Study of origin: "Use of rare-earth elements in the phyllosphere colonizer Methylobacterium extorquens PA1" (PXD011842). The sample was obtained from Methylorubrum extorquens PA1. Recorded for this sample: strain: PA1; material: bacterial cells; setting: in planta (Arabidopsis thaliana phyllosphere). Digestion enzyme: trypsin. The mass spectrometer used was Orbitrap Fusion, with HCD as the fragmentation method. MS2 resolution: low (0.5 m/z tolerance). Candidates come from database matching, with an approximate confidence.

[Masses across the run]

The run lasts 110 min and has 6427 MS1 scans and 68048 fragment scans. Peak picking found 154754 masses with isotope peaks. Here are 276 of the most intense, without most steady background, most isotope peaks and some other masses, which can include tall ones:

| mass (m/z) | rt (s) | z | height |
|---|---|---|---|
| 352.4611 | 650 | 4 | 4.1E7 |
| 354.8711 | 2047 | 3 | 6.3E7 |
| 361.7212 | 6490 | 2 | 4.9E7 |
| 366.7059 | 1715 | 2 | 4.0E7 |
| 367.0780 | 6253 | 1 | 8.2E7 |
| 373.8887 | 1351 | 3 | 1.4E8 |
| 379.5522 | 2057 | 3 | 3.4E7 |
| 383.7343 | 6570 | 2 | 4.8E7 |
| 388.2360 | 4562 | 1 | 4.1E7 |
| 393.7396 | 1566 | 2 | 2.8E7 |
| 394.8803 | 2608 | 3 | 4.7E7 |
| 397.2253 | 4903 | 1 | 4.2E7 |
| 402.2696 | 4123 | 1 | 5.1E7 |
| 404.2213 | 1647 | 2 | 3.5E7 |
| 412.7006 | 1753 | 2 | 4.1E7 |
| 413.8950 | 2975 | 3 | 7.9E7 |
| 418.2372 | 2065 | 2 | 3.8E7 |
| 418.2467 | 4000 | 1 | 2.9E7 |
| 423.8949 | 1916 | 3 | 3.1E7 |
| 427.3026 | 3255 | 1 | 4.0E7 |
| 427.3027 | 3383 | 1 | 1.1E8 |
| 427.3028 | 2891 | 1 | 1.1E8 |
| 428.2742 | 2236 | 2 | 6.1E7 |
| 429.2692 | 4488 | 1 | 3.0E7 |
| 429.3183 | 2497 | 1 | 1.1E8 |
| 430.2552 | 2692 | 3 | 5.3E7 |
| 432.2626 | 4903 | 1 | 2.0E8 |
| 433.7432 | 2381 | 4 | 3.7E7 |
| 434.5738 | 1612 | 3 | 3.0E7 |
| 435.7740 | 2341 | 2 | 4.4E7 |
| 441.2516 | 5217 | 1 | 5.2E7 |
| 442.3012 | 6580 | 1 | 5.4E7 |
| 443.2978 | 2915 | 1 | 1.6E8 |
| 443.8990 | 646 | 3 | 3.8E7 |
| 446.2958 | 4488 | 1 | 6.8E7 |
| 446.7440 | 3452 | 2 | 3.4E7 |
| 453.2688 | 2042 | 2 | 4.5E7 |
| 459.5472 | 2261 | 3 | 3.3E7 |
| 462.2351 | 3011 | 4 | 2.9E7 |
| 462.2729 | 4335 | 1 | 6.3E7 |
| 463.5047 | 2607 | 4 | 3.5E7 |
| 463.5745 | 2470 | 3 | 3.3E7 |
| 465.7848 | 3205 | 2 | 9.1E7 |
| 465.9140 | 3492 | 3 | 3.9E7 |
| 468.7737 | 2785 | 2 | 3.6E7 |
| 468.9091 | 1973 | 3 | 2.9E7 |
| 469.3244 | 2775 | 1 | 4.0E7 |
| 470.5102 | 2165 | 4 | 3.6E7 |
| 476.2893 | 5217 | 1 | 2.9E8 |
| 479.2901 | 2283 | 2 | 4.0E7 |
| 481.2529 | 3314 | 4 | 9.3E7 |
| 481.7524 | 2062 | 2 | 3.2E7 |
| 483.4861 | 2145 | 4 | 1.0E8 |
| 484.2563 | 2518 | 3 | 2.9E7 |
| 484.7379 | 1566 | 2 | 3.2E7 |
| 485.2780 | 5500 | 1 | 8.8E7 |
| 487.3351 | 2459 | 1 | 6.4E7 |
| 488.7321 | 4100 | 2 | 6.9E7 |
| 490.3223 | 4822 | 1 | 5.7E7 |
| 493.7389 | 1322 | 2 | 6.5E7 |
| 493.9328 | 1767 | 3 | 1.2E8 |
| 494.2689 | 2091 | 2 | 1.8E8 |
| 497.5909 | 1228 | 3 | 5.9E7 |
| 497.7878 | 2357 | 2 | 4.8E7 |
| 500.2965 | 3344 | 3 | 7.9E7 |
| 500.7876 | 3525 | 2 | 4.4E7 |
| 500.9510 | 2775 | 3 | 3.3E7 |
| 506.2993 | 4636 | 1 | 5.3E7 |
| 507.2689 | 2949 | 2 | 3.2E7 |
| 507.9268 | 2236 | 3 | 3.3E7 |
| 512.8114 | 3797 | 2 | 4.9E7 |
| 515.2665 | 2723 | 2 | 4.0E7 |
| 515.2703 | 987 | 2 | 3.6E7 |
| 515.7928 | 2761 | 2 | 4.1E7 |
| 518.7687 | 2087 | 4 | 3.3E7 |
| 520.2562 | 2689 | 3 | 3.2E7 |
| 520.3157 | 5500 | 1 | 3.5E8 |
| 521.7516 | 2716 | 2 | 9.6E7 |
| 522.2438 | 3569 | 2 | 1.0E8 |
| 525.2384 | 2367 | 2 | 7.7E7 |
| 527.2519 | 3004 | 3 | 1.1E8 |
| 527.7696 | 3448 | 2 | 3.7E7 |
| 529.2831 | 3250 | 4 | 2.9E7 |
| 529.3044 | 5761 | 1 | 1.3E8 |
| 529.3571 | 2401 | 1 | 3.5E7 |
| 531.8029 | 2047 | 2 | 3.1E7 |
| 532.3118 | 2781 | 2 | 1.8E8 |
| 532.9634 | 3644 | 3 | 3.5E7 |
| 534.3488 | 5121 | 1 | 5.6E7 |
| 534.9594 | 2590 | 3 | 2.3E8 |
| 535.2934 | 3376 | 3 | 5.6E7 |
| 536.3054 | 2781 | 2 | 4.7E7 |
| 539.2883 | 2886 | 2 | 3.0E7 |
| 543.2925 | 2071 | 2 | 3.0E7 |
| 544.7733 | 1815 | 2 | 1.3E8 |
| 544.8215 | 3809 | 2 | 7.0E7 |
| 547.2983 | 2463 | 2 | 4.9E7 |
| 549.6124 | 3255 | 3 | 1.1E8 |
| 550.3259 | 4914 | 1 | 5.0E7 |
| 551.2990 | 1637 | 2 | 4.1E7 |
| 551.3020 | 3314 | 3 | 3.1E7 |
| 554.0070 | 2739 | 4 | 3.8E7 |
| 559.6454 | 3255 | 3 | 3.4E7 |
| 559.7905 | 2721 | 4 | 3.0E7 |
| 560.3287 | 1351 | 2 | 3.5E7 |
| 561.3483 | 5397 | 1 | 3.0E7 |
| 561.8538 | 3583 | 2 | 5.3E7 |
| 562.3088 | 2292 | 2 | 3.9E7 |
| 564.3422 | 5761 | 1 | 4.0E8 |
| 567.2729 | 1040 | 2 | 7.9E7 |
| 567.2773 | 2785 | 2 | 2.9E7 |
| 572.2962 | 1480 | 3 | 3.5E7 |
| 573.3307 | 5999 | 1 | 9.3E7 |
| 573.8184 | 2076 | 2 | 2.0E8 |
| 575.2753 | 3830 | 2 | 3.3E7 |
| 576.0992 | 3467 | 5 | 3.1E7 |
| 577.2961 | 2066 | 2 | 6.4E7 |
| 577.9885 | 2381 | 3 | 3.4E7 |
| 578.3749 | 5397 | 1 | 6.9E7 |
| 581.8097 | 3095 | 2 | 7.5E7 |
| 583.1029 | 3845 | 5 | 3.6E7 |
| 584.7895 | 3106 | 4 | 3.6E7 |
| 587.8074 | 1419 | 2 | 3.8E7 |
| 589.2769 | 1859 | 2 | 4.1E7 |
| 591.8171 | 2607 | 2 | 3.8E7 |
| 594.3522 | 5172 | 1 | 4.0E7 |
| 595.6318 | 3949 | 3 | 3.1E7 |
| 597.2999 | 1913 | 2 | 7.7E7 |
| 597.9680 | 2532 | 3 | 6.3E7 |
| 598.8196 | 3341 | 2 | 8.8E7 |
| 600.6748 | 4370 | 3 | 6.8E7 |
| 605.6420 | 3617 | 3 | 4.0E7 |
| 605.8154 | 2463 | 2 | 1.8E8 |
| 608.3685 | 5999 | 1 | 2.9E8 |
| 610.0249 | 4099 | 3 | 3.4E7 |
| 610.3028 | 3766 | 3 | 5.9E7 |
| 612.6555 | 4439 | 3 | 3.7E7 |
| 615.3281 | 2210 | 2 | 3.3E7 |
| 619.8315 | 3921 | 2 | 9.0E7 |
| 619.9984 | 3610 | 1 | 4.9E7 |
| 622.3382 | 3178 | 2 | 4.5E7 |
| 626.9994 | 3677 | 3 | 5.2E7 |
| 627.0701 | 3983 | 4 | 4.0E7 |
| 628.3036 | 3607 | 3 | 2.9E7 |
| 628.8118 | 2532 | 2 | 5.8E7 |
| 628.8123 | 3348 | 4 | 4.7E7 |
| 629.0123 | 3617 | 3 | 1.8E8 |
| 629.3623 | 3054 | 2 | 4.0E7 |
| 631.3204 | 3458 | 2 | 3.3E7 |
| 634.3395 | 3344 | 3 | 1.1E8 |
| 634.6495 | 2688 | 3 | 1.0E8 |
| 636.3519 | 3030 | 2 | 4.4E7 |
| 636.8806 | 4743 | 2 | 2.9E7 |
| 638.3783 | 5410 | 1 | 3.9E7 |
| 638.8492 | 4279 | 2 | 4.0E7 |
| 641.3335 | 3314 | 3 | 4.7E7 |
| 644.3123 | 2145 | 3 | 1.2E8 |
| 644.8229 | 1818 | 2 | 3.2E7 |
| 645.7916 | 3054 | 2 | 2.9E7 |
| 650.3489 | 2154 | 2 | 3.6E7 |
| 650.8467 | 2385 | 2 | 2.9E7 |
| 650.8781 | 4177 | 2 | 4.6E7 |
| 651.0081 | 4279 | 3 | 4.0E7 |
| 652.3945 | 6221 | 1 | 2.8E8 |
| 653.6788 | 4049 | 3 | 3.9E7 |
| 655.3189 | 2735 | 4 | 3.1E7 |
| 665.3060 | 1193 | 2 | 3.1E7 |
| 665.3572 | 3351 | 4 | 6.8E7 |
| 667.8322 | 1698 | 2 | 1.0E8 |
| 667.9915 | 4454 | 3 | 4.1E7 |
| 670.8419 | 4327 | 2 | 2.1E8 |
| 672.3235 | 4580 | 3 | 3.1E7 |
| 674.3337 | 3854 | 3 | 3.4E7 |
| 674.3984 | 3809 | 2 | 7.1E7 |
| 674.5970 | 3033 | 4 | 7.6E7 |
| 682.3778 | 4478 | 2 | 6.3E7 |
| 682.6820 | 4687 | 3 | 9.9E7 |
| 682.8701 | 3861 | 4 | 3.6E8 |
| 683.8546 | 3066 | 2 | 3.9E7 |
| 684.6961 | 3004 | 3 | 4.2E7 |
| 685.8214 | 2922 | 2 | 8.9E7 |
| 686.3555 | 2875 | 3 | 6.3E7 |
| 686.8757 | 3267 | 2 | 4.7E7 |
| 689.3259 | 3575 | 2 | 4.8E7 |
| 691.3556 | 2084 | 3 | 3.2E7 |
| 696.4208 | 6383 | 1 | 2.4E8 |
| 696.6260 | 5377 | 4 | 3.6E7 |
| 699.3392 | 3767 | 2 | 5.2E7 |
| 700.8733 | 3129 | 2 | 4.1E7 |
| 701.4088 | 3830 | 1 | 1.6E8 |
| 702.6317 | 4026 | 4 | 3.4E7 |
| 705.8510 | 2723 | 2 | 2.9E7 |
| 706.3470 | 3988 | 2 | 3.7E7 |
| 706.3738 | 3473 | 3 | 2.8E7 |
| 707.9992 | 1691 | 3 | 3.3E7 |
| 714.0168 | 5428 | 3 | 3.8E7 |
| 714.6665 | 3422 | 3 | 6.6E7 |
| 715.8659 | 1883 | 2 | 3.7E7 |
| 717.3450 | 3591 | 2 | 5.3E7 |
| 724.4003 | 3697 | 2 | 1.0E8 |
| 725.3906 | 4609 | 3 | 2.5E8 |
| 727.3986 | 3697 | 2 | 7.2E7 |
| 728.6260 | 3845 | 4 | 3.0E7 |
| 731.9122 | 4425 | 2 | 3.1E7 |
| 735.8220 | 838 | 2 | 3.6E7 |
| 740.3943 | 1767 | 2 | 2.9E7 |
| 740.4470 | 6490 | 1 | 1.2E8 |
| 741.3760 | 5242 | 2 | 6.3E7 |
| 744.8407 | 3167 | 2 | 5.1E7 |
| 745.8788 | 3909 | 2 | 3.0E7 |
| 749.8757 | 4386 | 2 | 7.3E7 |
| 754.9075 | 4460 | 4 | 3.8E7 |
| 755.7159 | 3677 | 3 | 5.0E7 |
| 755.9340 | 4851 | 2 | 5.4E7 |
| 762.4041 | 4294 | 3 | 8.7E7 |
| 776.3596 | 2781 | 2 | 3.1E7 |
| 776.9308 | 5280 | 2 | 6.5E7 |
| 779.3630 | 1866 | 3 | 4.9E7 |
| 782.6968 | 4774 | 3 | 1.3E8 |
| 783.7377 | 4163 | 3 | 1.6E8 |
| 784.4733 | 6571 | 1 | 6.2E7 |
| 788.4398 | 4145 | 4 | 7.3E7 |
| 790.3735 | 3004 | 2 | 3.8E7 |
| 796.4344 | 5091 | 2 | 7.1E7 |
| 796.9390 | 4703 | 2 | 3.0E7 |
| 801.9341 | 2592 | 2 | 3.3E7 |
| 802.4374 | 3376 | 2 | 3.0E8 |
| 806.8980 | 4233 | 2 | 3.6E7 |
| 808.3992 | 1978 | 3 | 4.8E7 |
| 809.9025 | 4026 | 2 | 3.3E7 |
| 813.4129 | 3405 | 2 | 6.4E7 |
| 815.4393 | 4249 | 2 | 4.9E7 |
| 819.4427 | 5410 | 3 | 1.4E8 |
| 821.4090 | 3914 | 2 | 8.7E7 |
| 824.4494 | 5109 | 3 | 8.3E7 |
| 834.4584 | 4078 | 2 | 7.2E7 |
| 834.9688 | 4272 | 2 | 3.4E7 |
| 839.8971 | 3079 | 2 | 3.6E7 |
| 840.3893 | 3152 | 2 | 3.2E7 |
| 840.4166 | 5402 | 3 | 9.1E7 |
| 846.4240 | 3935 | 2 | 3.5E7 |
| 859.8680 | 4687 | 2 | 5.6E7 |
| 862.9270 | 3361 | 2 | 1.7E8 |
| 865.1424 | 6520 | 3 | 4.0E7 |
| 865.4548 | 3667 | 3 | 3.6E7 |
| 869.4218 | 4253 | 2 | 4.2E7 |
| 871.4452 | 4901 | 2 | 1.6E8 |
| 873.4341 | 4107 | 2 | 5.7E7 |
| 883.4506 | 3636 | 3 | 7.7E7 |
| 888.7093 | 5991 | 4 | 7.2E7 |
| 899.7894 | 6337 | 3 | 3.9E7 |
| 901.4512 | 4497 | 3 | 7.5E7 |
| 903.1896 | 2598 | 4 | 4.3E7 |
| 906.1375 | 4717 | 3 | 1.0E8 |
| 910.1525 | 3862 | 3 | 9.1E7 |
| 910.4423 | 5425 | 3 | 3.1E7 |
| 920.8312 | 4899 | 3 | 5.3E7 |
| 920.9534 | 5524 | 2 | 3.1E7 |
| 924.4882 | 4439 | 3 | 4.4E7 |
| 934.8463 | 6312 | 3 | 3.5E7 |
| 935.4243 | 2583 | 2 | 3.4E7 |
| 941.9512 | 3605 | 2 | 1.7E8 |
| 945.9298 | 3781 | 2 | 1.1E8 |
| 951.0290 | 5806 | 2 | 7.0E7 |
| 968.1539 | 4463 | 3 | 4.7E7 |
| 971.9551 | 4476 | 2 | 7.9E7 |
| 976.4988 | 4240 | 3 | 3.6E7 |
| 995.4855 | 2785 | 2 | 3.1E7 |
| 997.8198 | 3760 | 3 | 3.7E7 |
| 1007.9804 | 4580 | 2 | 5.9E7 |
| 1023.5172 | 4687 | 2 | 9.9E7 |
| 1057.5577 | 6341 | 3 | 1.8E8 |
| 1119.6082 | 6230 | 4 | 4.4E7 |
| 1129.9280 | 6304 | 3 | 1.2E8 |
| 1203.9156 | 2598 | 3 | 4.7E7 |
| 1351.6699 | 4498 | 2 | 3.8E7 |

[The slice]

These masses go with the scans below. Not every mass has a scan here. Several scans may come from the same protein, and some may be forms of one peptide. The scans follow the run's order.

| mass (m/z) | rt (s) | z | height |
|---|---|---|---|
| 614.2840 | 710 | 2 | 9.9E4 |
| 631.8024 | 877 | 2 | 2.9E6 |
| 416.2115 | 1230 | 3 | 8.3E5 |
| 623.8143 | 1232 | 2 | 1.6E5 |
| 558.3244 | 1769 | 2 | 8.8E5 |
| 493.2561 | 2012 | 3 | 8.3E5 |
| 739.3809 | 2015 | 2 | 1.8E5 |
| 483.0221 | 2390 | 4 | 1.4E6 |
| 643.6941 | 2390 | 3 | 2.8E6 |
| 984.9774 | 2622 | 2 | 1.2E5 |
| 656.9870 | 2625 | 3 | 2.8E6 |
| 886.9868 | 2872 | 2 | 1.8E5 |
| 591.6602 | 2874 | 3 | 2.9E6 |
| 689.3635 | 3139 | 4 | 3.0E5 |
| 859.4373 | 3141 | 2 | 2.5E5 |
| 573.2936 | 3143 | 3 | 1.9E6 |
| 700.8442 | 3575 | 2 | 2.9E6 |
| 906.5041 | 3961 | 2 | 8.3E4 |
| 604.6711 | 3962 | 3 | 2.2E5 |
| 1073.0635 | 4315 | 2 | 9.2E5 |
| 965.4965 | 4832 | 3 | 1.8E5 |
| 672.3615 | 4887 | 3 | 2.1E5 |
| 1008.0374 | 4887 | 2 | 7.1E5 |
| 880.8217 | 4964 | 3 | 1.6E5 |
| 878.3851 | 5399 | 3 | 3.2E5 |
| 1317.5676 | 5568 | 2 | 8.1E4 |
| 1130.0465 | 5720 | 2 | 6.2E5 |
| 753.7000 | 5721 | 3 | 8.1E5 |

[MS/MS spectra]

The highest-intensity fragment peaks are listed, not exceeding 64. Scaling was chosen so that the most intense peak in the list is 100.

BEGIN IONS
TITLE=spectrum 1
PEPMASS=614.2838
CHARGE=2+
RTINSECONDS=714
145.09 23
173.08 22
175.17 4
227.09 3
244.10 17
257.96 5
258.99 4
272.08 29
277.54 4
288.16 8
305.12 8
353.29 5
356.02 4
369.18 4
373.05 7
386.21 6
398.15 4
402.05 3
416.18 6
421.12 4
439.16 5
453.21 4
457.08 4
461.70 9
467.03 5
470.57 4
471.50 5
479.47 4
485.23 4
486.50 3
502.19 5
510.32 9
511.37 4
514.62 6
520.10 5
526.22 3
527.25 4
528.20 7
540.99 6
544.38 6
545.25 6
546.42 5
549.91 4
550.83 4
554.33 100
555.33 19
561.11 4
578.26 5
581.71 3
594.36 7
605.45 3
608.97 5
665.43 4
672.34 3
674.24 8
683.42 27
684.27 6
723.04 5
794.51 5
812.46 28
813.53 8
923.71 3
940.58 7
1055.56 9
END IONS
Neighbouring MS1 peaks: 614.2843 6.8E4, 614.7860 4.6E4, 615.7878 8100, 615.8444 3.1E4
Assignments: 145.09: a(2) | 173.08: b(2) | 175.17: y(1) | 272.08: y(2) | 288.16: b(3) | 369.18: y(3)-NH3 | 386.21: y(3) | 398.15: b(4)-H2O | 416.18: b(4) | 461.70: y(8)-H2O(2+) | 527.25: b(5)-H2O | 545.25: b(5) | 554.33: y(5) | 555.33: y(5) M+1 | 665.43: y(6)-H2O | 674.24: b(6) | 683.42: y(6) | 684.27: y(6) M+1 | 812.46: y(7) | 813.53: y(7) M+1 | 940.58: y(8) | 1055.56: y(9)
Ranked matches:
#1 TADQEEPANPR (0.99)

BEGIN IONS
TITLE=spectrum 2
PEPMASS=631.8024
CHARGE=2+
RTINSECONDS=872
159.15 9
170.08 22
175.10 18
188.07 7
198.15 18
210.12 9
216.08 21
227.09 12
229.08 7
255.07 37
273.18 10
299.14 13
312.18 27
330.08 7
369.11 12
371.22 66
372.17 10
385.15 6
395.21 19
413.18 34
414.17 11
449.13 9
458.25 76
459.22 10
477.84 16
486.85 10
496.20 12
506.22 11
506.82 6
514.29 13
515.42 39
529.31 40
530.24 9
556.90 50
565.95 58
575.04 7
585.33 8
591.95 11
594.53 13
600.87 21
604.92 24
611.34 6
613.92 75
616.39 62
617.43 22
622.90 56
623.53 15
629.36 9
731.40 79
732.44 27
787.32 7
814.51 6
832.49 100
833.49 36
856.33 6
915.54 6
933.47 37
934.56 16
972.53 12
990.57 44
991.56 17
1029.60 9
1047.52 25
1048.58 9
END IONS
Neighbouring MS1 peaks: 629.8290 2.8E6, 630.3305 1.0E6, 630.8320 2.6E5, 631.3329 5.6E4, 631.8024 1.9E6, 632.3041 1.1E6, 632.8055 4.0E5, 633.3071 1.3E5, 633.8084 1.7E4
Assignments: 175.10: y(1) | 188.07: a(3) | 198.15: b(3)-H2O | 216.08: b(3) | 255.07: b(4)-H2O | 273.18: b(4) | 312.18: b(5)-H2O | 330.08: b(5) | 371.22: y(3) | 372.17: y(3) M+1 | 413.18: b(6)-H2O | 414.17: b(6)-H2O M+1 | 458.25: y(4) | 459.22: y(4) M+1 | 514.29: b(7)-H2O | 529.31: y(5) | 530.24: y(5) M+1 | 575.04: y(12)(2+) | 616.39: y(6) | 617.43: y(6) M+1 | 622.90: p-H2O(2+) | 629.36: b(8)-H2O | 731.40: y(7) | 732.44: y(7) M+1 | 787.32: b(10)-H2O | 814.51: y(8)-H2O | 832.49: y(8) | 833.49: y(8) M+1 | 915.54: y(9)-H2O | 933.47: y(9) | 934.56: y(9) M+1 | 990.57: y(10) | 991.56: y(10) M+1 | 1047.52: y(11) | 1048.58: y(11) M+1
Ranked matches:
#1 GGTGGTTDSASPVR (0.99)

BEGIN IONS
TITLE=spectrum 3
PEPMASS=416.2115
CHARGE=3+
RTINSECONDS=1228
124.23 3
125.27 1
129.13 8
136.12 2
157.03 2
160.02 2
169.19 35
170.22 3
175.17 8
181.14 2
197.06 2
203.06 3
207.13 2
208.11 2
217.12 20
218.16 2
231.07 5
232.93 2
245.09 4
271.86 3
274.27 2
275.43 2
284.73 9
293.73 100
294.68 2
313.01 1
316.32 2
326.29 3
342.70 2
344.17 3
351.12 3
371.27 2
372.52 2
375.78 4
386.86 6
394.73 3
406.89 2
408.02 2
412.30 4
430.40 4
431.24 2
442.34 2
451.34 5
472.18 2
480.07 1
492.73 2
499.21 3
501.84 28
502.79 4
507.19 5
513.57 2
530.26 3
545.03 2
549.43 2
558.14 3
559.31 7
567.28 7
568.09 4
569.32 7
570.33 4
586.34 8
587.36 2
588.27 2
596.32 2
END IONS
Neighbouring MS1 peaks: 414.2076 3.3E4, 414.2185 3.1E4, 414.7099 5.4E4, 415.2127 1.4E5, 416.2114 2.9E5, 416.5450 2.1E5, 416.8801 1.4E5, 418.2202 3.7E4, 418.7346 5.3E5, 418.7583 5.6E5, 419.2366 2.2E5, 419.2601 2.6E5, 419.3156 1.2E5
Assignments: 175.17: y(1) | 217.12: a(2) | 245.09: b(2) | 284.73: y(5)-H2O(2+) | 293.73: y(5)(2+) | 501.84: y(9)(2+) | 586.34: y(5) | 587.36: y(5) M+1
Ranked matches:
#1 LMTEADPTGRR (0.99)

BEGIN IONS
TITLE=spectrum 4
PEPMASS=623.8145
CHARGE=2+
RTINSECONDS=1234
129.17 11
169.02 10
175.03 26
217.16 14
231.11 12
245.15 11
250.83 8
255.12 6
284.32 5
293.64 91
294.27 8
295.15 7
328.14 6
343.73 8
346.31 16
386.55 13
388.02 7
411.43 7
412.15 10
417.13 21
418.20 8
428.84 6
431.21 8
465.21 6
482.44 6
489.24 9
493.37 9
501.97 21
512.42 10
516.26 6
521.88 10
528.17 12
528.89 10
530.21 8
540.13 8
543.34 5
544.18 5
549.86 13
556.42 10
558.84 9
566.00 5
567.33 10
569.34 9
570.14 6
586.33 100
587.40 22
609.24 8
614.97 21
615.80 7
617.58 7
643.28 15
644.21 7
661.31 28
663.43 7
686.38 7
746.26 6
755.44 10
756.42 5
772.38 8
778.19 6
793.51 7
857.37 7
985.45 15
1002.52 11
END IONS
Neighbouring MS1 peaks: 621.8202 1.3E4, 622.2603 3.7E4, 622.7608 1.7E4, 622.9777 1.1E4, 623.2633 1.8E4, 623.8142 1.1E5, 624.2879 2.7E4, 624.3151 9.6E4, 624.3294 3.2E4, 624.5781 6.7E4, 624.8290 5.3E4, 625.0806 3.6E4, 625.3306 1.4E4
Same neutral mass as scan 3, at another charge and at about the same time. Shared peaks include that scan's b(2), y(1), y(5), y(5)(2+) and y(9)(2+).
Assignments: 175.03: y(1) | 217.16: a(2) | 245.15: b(2) | 293.64: y(5)(2+) | 328.14: b(3)-H2O | 346.31: b(3) | 489.24: y(4) | 501.97: y(9)(2+) | 567.33: y(10)(2+) | 569.34: y(5)-NH3 | 586.33: y(5) | 587.40: y(5) M+1 | 614.97: p-H2O(2+) | 643.28: b(6)-H2O | 644.21: b(6)-H2O M+1 | 661.31: b(6) | 755.44: y(7)-NH3 | 756.42: y(7)-NH3 M+1 | 772.38: y(7) | 985.45: y(9)-NH3 | 1002.52: y(9)
Ranked matches:
#1 LMTEADPTGRR (0.99)

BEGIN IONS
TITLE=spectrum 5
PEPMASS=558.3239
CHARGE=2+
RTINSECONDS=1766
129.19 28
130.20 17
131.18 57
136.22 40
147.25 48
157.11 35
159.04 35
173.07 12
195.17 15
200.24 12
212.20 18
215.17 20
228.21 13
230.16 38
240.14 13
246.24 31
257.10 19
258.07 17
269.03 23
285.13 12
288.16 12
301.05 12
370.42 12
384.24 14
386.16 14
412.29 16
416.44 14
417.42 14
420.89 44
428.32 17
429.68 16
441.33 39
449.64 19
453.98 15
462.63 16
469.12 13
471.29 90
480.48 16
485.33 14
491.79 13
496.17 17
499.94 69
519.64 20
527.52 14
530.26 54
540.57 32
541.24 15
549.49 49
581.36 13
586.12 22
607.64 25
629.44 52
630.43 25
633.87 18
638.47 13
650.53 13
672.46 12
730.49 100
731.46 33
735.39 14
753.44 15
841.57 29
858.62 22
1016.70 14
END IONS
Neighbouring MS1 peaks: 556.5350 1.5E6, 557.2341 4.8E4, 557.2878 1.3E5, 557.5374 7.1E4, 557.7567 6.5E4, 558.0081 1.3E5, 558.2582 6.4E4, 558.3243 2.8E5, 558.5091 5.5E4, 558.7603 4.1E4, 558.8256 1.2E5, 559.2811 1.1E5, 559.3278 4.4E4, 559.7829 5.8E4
Assignments: 129.19: a(2) or y(1)-H2O | 147.25: y(1) | 157.11: b(2) | 228.21: y(2)-H2O | 230.16: a(3) | 240.14: b(3)-H2O | 246.24: y(2) | 386.16: b(4) | 416.44: y(4) | 480.48: y(9)(2+) | 530.26: y(5) | 549.49: p-H2O(2+) | 629.44: y(6) | 630.43: y(6) M+1 | 730.49: y(7) | 731.46: y(7) M+1 | 753.44: b(8)-H2O | 858.62: y(8) | 1016.70: y(10)
Ranked matches:
#1 VGTQTVNAVVK (0.99)

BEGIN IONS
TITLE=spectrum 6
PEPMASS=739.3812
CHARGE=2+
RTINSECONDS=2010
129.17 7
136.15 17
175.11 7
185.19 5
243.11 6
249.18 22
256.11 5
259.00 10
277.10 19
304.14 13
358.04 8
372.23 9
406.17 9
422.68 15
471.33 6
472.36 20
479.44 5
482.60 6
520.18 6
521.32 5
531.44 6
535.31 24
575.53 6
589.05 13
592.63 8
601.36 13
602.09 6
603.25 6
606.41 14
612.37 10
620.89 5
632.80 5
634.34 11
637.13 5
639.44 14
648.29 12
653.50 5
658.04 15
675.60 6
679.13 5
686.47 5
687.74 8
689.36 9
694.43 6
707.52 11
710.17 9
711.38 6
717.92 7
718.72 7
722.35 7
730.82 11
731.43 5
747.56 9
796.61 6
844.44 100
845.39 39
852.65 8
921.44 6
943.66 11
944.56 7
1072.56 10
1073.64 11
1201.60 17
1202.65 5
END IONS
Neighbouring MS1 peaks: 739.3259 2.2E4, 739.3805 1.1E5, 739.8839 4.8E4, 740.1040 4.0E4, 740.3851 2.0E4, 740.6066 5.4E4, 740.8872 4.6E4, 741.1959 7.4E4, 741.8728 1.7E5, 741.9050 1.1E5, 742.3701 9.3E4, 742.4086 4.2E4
Assignments: 175.11: y(1) | 249.18: a(2) | 259.00: b(2)-H2O | 277.10: b(2) | 304.14: y(2) | 406.17: b(3) | 422.68: y(7)(2+) | 472.36: y(8)(2+) | 520.18: y(4) | 535.31: b(4) | 601.36: y(10)(2+) | 606.41: a(5) | 634.34: b(5) | 648.29: y(5) | 658.04: y(11)(2+) | 731.43: b(6) | 747.56: y(6) | 844.44: y(7) | 845.39: y(7) M+1 | 943.66: y(8) | 944.56: y(8) M+1 | 1072.56: y(9) | 1201.60: y(10) | 1202.65: y(10) M+1
Ranked matches:
#1 YLEEVPVKSEER (0.99)

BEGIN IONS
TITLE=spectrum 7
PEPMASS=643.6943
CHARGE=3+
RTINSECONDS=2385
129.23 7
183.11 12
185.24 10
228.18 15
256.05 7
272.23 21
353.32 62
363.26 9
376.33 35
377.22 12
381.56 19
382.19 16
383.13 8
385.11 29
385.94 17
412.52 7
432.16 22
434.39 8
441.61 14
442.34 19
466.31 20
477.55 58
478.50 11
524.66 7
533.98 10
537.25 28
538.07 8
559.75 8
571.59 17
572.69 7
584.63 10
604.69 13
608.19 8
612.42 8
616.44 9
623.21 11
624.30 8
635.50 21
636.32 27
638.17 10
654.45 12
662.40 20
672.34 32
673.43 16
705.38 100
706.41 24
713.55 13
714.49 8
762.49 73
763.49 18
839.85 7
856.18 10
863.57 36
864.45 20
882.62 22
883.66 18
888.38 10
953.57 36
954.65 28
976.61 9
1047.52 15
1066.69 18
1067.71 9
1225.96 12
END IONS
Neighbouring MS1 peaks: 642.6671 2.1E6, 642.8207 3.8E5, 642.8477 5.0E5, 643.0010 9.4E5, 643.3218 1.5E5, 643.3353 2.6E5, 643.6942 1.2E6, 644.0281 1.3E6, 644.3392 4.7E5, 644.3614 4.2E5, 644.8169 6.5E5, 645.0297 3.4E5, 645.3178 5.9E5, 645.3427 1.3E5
Assignments: 129.23: a(1) | 272.23: y(2) | 353.32: b(3)-H2O or y(7)(2+) | 432.16: y(9)(2+) | 442.34: b(4) | 466.31: y(4) | 477.55: b(9)(2+) | 533.98: b(10)(2+) | 537.25: y(5) | 538.07: y(5) M+1 | 584.63: b(11)(2+) | 654.45: b(6)-H2O | 672.34: b(6) | 673.43: b(6) M+1 | 705.38: y(7) | 706.41: y(7) M+1 | 762.49: y(8) | 763.49: y(8) M+1 | 863.57: y(9) | 864.45: y(9) M+1 | 882.62: b(8) | 953.57: b(9) | 954.65: b(9) M+1 | 976.61: y(10) | 1047.52: y(11) | 1066.69: b(10) | 1067.71: b(10) M+1
Ranked matches:
#1 RITAETPIALTGPAAGHPR (0.99)

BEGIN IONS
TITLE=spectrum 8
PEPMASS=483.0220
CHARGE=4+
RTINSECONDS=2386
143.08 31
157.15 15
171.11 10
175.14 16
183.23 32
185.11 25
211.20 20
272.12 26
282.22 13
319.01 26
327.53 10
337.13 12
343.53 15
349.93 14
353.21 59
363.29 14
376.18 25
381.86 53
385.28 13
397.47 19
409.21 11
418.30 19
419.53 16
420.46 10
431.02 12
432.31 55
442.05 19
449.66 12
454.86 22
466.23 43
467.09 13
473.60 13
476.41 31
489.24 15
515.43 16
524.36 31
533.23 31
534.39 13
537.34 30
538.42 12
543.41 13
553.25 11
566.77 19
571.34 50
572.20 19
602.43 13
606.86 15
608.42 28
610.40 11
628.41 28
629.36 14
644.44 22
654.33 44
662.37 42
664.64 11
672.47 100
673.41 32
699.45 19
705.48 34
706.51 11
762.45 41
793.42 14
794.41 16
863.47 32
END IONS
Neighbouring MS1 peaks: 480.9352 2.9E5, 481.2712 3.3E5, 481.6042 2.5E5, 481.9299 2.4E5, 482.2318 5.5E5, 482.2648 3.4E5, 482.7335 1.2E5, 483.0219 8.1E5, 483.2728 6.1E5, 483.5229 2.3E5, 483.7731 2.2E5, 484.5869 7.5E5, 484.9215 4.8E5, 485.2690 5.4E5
The same neutral mass as scan 7, in a different charge state and at about the same time. Recurring here: scan 7's b(6), y(2), y(4), y(5), y(7), y(8), y(9) and y(9)(2+).
Assignments: 157.15: y(1)-H2O | 175.14: y(1) | 272.12: y(2) | 353.21: y(7)(2+) or b(3)-H2O | 381.86: y(8)(2+) or y(12)-H2O(3+) | 385.28: b(7)(2+) | 409.21: y(3) | 432.31: y(9)(2+) | 466.23: y(4) | 467.09: y(4) M+1 | 524.36: y(11)(2+) | 537.34: y(5) | 538.42: y(5) M+1 | 571.34: b(5) | 572.20: b(5) M+1 | 608.42: y(6) | 672.47: b(6) | 673.41: b(6) M+1 | 705.48: y(7) | 706.51: y(7) M+1 | 762.45: y(8) | 863.47: y(9)
Ranked matches:
#1 RITAETPIALTGPAAGHPR (0.99)

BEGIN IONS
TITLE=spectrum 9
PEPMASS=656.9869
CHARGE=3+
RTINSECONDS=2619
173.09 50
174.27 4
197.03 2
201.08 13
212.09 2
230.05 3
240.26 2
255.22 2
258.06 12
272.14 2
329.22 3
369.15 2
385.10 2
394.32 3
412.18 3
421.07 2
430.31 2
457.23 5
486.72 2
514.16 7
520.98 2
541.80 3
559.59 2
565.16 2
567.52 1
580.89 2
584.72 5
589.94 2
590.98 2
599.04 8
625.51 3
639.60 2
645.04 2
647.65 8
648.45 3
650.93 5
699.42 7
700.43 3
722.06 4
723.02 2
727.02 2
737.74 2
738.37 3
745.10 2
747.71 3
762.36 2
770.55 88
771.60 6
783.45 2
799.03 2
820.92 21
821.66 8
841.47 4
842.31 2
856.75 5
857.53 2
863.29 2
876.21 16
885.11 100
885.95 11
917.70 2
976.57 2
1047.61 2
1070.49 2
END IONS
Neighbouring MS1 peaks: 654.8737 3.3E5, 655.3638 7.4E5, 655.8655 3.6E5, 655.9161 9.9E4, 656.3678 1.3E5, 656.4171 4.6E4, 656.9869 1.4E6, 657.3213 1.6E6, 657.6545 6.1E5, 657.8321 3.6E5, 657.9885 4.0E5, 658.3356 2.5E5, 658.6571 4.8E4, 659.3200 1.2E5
Assignments: 173.09: a(2) | 201.08: b(2) | 230.05: a(3) | 258.06: b(3) | 329.22: b(4) | 412.18: b(5)-H2O | 457.23: y(4) | 599.04: y(10)(2+) | 699.42: y(6) | 700.43: y(6) M+1 | 722.06: y(12)(2+) | 770.55: y(13)(2+) | 820.92: y(14)(2+) | 876.21: y(16)-H2O(2+) or y(16)-NH3(2+) | 885.11: y(16)(2+)
Ranked matches:
#1 SLGATPMDRPEDIEANPR (0.99)

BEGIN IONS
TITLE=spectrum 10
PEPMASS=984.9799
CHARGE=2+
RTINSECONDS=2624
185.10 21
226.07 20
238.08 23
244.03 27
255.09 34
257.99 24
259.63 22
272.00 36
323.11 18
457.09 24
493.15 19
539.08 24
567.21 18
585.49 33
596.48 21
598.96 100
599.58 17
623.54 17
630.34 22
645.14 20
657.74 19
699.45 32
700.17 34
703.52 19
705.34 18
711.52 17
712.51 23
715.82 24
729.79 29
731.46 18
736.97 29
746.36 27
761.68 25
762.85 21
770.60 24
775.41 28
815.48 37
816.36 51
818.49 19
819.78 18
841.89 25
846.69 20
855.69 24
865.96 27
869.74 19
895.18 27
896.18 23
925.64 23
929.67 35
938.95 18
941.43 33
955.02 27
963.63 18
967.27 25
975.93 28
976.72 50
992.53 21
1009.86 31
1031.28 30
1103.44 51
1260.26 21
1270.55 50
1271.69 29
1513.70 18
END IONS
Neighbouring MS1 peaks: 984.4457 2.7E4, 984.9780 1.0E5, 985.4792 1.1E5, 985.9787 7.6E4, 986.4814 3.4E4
Same neutral mass as scan 9, at another charge and at about the same time. Shared peaks include scan 9's b(3), y(4), y(6), y(10)(2+) and y(13)(2+).
Assignments: 257.99: b(3) | 272.00: y(2) | 457.09: y(4) | 598.96: y(10)(2+) | 630.34: a(7) | 699.45: y(6) | 770.60: y(13)(2+) | 929.67: b(9) | 941.43: y(17)(2+) | 975.93: p-H2O(2+) | 1270.55: b(12) | 1271.69: b(12) M+1
Ranked matches:
#1 SLGATPMDRPEDIEANPR (0.90)

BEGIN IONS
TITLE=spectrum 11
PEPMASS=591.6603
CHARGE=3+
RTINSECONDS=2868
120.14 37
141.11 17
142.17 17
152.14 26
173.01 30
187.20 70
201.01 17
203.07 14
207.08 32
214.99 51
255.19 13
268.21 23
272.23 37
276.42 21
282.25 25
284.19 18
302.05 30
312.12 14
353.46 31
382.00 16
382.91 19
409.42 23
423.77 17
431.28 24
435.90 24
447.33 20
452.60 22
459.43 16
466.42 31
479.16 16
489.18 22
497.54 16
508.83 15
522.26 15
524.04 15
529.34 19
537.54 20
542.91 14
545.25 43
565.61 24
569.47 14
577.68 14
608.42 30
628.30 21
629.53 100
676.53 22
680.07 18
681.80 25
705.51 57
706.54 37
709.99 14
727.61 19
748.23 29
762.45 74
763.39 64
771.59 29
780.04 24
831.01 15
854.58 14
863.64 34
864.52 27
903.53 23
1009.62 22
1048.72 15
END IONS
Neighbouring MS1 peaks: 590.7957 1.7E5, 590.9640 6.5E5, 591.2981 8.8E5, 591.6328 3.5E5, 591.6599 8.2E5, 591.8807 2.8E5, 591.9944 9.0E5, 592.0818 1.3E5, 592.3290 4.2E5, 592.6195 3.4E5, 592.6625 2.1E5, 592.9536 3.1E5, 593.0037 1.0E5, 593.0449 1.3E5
Against scan 8, this peptide measures about 156.10 Da lighter. Shared peaks include scan 8's y(2), y(3), y(4), y(5), y(6), y(7), y(8) and y(9).
Assignments: 187.20: a(2) | 214.99: b(2) | 255.19: y(2)-NH3 | 268.21: b(3)-H2O | 272.23: y(2) | 353.46: y(7)(2+) | 409.42: y(3) | 466.42: y(4) | 489.18: y(10)(2+) | 497.54: b(10)-H2O(2+) | 537.54: y(5) | 608.42: y(6) | 629.53: y(13)(2+) | 680.07: y(14)(2+) | 705.51: y(7) | 762.45: y(8) | 780.04: y(16)(2+) | 863.64: y(9)
Ranked matches:
#1 ITAETPIALTGPAAGHPR (0.99)

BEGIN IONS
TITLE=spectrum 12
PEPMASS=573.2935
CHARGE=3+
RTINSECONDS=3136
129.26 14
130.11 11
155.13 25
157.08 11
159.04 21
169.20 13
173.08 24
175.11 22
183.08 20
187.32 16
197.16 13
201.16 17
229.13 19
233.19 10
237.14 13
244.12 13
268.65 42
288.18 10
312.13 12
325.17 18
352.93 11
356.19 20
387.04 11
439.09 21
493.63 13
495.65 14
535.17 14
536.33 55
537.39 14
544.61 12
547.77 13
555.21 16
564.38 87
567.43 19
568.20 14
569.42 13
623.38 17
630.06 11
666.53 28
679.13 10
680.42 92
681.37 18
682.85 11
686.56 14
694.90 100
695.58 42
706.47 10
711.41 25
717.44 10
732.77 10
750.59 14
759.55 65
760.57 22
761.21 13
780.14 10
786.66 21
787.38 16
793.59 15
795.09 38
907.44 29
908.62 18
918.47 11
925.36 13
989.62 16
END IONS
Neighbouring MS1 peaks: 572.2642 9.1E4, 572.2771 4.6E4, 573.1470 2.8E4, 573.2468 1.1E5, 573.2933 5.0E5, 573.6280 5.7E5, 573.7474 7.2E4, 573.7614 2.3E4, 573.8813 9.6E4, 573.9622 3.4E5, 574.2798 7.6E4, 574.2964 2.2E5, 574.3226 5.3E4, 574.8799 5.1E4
Assignments: 157.08: y(1)-H2O | 159.04: Imm-W | 173.08: a(2) | 175.11: y(1) | 183.08: b(2)-H2O | 201.16: b(2) | 268.65: y(4)(2+) | 312.13: b(3)-H2O or y(5)(2+) | 387.04: b(4) | 495.65: y(9)(2+) | 536.33: y(4) | 537.39: y(4) M+1 | 555.21: b(5)-H2O | 564.38: y(10)-H2O(2+) | 567.43: p-H2O(3+) | 623.38: y(5) | 666.53: y(11)(2+) | 680.42: y(6) | 681.37: y(6) M+1 | 694.90: y(12)(2+) | 711.41: b(6)-H2O | 759.55: y(13)(2+) | 793.59: y(7) | 795.09: y(14)(2+) | 925.36: b(8) | 989.62: y(9)
Ranked matches:
#1 EAEGWRPVIGSPYTR (0.99)

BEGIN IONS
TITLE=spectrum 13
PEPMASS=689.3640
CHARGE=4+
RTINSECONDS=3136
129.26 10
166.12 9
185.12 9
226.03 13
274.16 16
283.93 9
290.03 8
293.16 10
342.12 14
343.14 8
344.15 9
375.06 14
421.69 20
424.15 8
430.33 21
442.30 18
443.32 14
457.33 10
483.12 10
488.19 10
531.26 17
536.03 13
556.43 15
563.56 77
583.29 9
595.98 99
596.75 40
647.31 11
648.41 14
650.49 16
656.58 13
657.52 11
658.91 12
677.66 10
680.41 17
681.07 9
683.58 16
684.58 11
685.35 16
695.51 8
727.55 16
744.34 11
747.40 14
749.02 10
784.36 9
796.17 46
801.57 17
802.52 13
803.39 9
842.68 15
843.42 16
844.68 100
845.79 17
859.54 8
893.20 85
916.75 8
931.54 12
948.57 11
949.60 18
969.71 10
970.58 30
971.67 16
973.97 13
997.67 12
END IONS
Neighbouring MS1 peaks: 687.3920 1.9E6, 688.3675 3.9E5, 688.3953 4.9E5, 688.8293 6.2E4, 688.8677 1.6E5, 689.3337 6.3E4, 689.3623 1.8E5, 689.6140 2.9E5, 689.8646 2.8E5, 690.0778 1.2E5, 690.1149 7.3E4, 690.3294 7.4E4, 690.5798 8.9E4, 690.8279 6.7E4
Assignments: 274.16: y(2) | 563.56: y(16)(3+) | 595.98: y(17)(3+) | 656.58: y(5) or b(6) | 727.55: b(7) | 747.40: y(14)(2+) | 796.17: y(15)(2+) | 842.68: b(8) | 844.68: y(16)(2+) | 893.20: y(17)(2+) | 970.58: b(9) | 971.67: b(9) M+1
Ranked matches:
#1 AFRIPAADQPPPEAATAEAPPRPEVR (0.98)

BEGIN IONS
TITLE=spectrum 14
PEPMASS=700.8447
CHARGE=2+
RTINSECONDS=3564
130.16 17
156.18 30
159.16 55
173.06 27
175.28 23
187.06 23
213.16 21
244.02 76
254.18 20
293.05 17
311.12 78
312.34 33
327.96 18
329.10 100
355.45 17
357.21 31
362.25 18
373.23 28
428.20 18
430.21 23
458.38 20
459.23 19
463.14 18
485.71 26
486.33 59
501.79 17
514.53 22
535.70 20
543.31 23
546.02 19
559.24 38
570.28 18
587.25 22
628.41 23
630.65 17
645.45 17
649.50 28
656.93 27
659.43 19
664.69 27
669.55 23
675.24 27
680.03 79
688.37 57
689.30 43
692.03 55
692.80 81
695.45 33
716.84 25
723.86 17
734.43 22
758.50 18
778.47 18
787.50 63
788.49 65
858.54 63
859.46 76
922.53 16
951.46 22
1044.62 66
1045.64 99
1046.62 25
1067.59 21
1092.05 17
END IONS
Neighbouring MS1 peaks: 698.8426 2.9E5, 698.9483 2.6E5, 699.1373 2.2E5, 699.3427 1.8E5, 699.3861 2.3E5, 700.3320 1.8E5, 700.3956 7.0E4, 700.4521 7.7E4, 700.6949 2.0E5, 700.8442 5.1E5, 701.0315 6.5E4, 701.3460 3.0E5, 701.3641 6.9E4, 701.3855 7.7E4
Assignments: 159.16: Imm-W | 175.28: y(1) | 187.06: b(2) | 244.02: b(3) | 254.18: y(2)-H2O | 311.12: y(3)-H2O | 329.10: y(3) | 357.21: b(4) | 458.38: y(4) | 543.31: b(5) | 559.24: y(5) | 688.37: y(6) | 692.03: p-H2O(2+) | 695.45: b(7)-H2O | 787.50: y(7) | 858.54: y(8) | 1044.62: y(9)
Ranked matches:
#1 ADGIWAVETEGPR (0.99)

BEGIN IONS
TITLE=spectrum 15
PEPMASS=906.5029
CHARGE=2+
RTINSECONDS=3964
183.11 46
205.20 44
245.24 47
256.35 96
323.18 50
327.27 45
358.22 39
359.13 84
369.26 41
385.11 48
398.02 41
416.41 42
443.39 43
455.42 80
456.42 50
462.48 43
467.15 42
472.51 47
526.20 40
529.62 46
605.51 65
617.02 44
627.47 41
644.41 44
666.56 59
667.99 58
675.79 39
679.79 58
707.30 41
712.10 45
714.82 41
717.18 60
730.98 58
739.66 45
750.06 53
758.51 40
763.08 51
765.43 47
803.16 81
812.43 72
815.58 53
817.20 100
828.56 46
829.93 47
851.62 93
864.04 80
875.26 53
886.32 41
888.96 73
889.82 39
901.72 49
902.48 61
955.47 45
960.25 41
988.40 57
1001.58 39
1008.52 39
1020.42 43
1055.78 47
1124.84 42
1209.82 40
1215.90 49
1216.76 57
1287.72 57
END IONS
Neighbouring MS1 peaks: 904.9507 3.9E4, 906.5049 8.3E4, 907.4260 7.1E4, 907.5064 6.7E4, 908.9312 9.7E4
Assignments: 256.35: b(3) | 327.27: b(4) | 359.13: y(3) | 455.42: b(5) | 472.51: y(4) | 526.20: b(6) | 644.41: y(6) | 812.43: b(9) | 901.72: y(9) | 1215.90: y(12)
Ranked matches:
#1 AAIAQAASQVSAVTALSPR (0.99)

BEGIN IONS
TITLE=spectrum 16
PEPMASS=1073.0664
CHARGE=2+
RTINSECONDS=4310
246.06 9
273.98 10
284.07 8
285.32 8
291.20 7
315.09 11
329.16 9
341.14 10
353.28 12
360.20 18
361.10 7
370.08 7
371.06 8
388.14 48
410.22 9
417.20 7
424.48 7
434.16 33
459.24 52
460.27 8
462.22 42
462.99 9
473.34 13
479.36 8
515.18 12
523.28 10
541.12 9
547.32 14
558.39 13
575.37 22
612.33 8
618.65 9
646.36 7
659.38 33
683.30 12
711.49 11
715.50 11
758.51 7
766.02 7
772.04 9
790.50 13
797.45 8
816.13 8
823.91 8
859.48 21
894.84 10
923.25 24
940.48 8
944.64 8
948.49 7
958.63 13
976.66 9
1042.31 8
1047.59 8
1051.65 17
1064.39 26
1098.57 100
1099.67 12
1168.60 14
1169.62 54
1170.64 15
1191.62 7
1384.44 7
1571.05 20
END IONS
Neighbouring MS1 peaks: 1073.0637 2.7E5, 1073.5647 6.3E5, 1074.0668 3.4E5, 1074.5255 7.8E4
Assignments: 291.20: y(3) | 370.08: y(4)-H2O | 371.06: y(4)-NH3 | 388.14: y(4) | 434.16: a(5) | 459.24: y(5) | 460.27: y(5) M+1 | 462.22: b(5) | 547.32: a(6) | 558.39: y(6) | 575.37: b(6) | 646.36: b(7) | 659.38: y(7) | 715.50: b(8)-H2O | 758.51: y(8) | 790.50: b(9) | 859.48: b(10)-H2O | 944.64: y(10) | 948.49: a(11) | 958.63: b(11)-H2O | 976.66: b(11) | 1047.59: b(12) | 1064.39: p-H2O(2+) | 1098.57: y(12) | 1099.67: y(12) M+1 | 1169.62: y(13) | 1170.64: y(13) M+1
Ranked matches:
#1 GFSGLIASGSVAPGDAVTVAPSGK (0.99)

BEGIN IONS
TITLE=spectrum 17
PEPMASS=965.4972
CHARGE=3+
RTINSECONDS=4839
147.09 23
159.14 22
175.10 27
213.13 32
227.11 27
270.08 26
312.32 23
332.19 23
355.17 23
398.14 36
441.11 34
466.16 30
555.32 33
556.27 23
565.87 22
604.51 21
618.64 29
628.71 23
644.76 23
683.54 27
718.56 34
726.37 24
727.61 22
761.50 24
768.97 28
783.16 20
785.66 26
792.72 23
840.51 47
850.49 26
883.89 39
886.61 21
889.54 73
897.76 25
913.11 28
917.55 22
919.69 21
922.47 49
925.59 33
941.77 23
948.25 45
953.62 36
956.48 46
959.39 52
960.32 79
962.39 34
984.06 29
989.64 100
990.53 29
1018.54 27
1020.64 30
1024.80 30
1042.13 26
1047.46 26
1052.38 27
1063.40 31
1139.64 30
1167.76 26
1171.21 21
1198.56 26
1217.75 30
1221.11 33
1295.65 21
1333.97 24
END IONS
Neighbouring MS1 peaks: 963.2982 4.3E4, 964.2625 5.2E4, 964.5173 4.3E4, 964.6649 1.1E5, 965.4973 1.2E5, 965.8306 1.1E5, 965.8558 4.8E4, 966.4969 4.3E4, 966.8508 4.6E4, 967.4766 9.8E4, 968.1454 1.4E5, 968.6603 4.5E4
Assignments: 175.10: y(1) | 718.56: y(6) | 889.54: y(26)(3+) | 953.62: b(19)(2+) | 989.64: y(9) | 990.53: y(9) M+1 | 1020.64: b(11)-NH3 | 1042.13: y(20)(2+) | 1139.64: b(23)(2+) | 1217.75: y(11) | 1221.11: y(24)(2+) | 1333.97: y(26)(2+)
Ranked matches:
#1 IDPETGQAGPADKLAVNDIGDVTLTLDR (0.90)

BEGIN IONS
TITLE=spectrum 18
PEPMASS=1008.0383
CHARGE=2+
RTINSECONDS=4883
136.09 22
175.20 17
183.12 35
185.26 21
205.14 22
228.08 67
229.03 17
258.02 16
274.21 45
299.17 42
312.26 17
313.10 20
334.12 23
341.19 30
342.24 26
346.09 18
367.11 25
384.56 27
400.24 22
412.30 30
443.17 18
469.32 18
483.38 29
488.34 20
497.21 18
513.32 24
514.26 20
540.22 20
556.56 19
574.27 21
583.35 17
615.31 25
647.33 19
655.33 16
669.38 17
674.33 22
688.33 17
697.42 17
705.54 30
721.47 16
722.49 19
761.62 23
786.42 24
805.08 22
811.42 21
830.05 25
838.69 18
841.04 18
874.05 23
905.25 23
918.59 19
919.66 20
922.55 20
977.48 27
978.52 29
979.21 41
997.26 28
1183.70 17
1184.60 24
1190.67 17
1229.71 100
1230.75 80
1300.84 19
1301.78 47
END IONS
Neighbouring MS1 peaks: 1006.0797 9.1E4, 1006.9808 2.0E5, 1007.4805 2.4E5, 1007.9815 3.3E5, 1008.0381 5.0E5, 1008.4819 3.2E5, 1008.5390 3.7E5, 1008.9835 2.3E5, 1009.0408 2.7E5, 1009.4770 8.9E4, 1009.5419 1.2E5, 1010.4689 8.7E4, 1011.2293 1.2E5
Assignments: 175.20: y(1) | 228.08: b(3) | 274.21: y(2) | 341.19: b(4) | 412.30: b(5) | 513.32: b(6) | 697.42: b(8)-H2O | 786.42: b(9) | 918.59: y(8) | 978.52: b(11)-H2O | 1229.71: y(11) | 1230.75: y(11) M+1 | 1300.84: y(12)
Ranked matches:
#1 GAVIATSDAPLTLTDSLDVR (0.99)

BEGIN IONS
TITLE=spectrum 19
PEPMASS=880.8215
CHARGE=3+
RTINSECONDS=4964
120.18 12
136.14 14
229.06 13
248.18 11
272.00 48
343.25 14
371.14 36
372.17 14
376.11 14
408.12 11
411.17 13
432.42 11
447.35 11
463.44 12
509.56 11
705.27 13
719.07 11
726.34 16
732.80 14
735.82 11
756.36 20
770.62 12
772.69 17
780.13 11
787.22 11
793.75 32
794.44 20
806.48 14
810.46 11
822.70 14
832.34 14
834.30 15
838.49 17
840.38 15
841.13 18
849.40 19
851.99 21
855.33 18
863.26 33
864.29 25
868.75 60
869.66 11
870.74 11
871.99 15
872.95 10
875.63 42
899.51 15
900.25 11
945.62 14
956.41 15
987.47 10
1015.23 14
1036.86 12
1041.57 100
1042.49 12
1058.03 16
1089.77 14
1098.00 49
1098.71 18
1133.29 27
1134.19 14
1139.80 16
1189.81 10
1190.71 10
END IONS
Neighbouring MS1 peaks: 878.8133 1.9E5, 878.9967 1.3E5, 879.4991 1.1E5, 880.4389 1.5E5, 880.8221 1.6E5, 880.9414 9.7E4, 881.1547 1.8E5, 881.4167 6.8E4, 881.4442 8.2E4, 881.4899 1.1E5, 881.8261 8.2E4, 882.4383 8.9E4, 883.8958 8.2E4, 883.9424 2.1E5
Assignments: none made
Ranked matches: unassigned

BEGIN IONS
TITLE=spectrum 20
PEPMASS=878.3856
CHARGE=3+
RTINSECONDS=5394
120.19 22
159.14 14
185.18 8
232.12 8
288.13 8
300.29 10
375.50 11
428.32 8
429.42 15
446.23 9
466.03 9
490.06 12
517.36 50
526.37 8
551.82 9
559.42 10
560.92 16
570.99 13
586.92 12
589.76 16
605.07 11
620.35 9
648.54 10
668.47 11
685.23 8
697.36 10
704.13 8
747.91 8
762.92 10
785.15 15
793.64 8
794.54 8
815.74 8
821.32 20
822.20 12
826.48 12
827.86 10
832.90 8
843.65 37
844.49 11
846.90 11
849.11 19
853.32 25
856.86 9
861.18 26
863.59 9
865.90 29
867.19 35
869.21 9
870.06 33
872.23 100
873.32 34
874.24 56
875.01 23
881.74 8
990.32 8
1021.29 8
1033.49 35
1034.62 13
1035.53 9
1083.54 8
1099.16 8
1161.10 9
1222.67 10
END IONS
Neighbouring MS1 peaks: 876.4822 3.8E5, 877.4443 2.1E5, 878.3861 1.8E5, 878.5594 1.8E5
Assignments: 120.19: Imm-F | 232.12: y(2) | 288.13: b(3)-H2O | 428.32: y(4)-H2O | 446.23: y(4) | 517.36: y(9)(2+) | 559.42: b(6)-H2O | 685.23: y(12)(2+) | 821.32: y(7) | 822.20: y(7) M+1 | 863.59: y(15)(2+) | 872.23: p-H2O(3+) | 1033.49: y(9) | 1034.62: y(9) M+1
Ranked matches:
#1 ASFSALTTENGWFGMPDNC(+57.02)TVDGR (0.75)

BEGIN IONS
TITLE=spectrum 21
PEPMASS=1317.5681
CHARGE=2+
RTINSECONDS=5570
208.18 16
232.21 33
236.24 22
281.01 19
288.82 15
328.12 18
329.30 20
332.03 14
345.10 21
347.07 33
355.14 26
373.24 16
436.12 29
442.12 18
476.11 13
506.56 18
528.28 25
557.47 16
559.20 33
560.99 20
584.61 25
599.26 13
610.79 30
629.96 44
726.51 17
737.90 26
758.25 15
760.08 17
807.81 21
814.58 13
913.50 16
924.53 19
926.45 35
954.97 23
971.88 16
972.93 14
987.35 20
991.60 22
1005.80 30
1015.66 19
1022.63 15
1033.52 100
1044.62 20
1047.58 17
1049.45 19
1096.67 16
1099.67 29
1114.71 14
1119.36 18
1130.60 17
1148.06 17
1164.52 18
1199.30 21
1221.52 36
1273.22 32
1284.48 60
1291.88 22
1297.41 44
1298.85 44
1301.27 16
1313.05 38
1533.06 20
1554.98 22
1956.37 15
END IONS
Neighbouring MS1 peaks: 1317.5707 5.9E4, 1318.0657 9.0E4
Assignments: 232.21: y(2) | 329.30: y(3)-H2O | 347.07: y(3) | 1033.52: y(9) | 1164.52: y(10) | 1221.52: y(11) | 1273.22: y(23)-H2O(2+)
Ranked matches:
#1 ASFSALTTEN(+0.98)GWFGMPDNC(+57.02)TVDGR (0.60)

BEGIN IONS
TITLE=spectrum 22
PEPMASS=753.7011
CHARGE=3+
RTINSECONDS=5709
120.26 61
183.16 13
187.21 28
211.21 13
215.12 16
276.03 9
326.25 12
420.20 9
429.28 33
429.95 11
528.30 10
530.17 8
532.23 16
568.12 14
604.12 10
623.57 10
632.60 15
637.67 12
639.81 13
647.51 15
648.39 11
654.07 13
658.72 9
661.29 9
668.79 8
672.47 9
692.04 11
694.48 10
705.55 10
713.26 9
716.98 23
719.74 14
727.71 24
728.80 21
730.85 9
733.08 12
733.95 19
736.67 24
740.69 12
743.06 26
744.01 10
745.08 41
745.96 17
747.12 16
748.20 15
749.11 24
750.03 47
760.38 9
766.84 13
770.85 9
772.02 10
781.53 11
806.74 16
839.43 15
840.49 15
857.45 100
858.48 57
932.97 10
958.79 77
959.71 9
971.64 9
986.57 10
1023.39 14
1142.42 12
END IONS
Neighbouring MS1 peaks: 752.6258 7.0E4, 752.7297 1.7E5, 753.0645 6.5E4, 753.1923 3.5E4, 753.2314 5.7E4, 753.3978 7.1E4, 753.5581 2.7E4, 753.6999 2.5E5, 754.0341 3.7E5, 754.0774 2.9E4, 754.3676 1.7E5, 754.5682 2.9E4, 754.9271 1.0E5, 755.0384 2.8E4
Assignments: 120.26: Imm-F | 276.03: b(2) | 429.28: y(8)(2+) | 532.23: y(5) | 637.67: y(12)(2+) | 647.51: y(6) | 750.03: b(13)(2+) | 760.38: y(7) | 839.43: b(7) or y(8)-H2O | 857.45: y(8) | 858.48: y(8) M+1 | 986.57: b(8) | 1142.42: b(10)
Ranked matches:
#1 QFGYNNDFVGFIPLDAASQR (0.90)

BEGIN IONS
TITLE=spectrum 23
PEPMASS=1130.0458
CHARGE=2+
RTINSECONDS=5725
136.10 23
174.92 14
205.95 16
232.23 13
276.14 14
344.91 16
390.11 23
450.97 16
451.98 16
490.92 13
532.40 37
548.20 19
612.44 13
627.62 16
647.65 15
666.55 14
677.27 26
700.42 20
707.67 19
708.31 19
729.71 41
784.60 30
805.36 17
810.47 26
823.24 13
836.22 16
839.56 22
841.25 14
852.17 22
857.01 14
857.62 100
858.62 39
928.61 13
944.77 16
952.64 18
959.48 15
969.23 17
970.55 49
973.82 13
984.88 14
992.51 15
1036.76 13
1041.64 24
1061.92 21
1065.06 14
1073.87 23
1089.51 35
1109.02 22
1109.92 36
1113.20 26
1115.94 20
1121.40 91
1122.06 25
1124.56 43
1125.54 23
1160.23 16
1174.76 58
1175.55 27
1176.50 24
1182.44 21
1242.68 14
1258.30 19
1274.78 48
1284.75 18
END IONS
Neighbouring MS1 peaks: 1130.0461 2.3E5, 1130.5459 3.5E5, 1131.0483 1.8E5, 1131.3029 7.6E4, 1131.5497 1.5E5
The same neutral mass as scan 22, at another charge and at about the same time. The peaks in common include scan 22's b(2), y(5), y(6) and y(8).
Assignments: 136.10: Imm-Y | 276.14: b(2) | 390.11: y(3) | 532.40: y(5) | 647.65: y(6) | 839.56: b(7) or y(8)-H2O | 857.62: y(8) | 858.62: y(8) M+1 | 952.64: y(9)-H2O | 970.55: y(9) | 992.51: y(18)(2+) | 1121.40: p-H2O(2+) | 1124.56: b(10)-H2O | 1174.76: y(11)
Ranked matches:
#1 QFGYNNDFVGFIPLDAASQR (0.90)

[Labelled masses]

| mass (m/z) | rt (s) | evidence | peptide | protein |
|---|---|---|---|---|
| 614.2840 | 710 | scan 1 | TADQEEPANPR | dTDP-glucose 4,6-dehydratase (B7KUK8) |
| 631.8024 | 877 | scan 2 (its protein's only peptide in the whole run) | GGTGGTTDSASPVR | Uncharacterized protein (A0AAX3WEB6) (rests on one peptide) |
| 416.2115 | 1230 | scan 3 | LMTEADPTGRR | a variant or close relative of dTDP-glucose 4,6-dehydratase (B7KUK8) |
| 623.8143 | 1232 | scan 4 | LMTEADPTGRR | a variant or close relative of dTDP-glucose 4,6-dehydratase (B7KUK8) |
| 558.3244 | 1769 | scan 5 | VGTQTVNAVVK | cysN |
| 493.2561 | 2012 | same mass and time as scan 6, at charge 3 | YLEEVPVKSEER | cysN |
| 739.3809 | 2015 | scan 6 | YLEEVPVKSEER | cysN |
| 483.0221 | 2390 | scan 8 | RITAETPIALTGPAAGHPR | dTDP-glucose 4,6-dehydratase (B7KUK8) |
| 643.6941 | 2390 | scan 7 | RITAETPIALTGPAAGHPR | dTDP-glucose 4,6-dehydratase (B7KUK8) |
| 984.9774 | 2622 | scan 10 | SLGATPMDRPEDIEANPR | dTDP-glucose 4,6-dehydratase (B7KUK8) |
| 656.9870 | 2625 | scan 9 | SLGATPMDRPEDIEANPR | dTDP-glucose 4,6-dehydratase (B7KUK8) |
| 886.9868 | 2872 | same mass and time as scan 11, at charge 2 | ITAETPIALTGPAAGHPR | dTDP-glucose 4,6-dehydratase (B7KUK8) |
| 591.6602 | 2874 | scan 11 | ITAETPIALTGPAAGHPR | dTDP-glucose 4,6-dehydratase (B7KUK8) |
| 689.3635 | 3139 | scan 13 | AFRIPAADQPPPEAATAEAPPRPEVR | TIGR01620 family protein (A0AAX3WKE1) |
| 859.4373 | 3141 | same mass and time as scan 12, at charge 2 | EAEGWRPVIGSPYTR | dTDP-glucose 4,6-dehydratase (B7KUK8) |
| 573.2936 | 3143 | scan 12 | EAEGWRPVIGSPYTR | dTDP-glucose 4,6-dehydratase (B7KUK8) |
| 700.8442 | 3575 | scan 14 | ADGIWAVETEGPR | dTDP-glucose 4,6-dehydratase (B7KUK8) |
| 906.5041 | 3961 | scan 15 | AAIAQAASQVSAVTALSPR | TIGR01620 family protein (A0AAX3WKE1) |
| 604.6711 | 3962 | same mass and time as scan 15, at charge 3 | AAIAQAASQVSAVTALSPR | TIGR01620 family protein (A0AAX3WKE1) |
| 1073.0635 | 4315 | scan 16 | GFSGLIASGSVAPGDAVTVAPSGK | cysN |
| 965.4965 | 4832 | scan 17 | IDPETGQAGPADKLAVNDIGDVTLTLDR | cysN |
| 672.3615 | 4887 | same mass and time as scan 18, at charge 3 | GAVIATSDAPLTLTDSLDVR | cysN |
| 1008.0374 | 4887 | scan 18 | GAVIATSDAPLTLTDSLDVR | cysN |
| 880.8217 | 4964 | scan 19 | unknown | - |
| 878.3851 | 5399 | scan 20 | ASFSALTTENGWFGMPDNC(+57.02)TVDGR (uncertain) | dTDP-glucose 4,6-dehydratase (B7KUK8), if the peptide is right |
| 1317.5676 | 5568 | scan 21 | ASFSALTTEN(+0.98)GWFGMPDNC(+57.02)TVDGR (uncertain) | dTDP-glucose 4,6-dehydratase (B7KUK8), if the peptide is right |
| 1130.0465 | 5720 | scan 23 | QFGYNNDFVGFIPLDAASQR | a variant or close relative of dTDP-glucose 4,6-dehydratase (B7KUK8) |
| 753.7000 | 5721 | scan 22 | QFGYNNDFVGFIPLDAASQR | a variant or close relative of dTDP-glucose 4,6-dehydratase (B7KUK8) |

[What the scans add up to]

- Scans 1, 3, 4, 7, 8, 9, 10, 11, 12, 14, 22 and 23: 8 peptides of dTDP-glucose 4,6-dehydratase (Mchl_3417, B7KUK8, Methylorubrum extorquens) or of its close relatives. Scans 20 and 21 may belong here too.
- Scans 5, 6, 16, 17 and 18: 5 peptides of Sulfate adenylyltransferase subunit 1 (cysN, A9W4X1, Methylorubrum extorquens). These scans cover residues 227-238, 258-281, 317-336, 355-365 and 371-398 of its 469 residues.
- Scans 13 and 15: 2 peptides of TIGR01620 family protein (KEC54_10130, A0AAX3WKE1, Methylorubrum extorquens). These scans cover residues 9-34 and 201-219 of its 340 residues.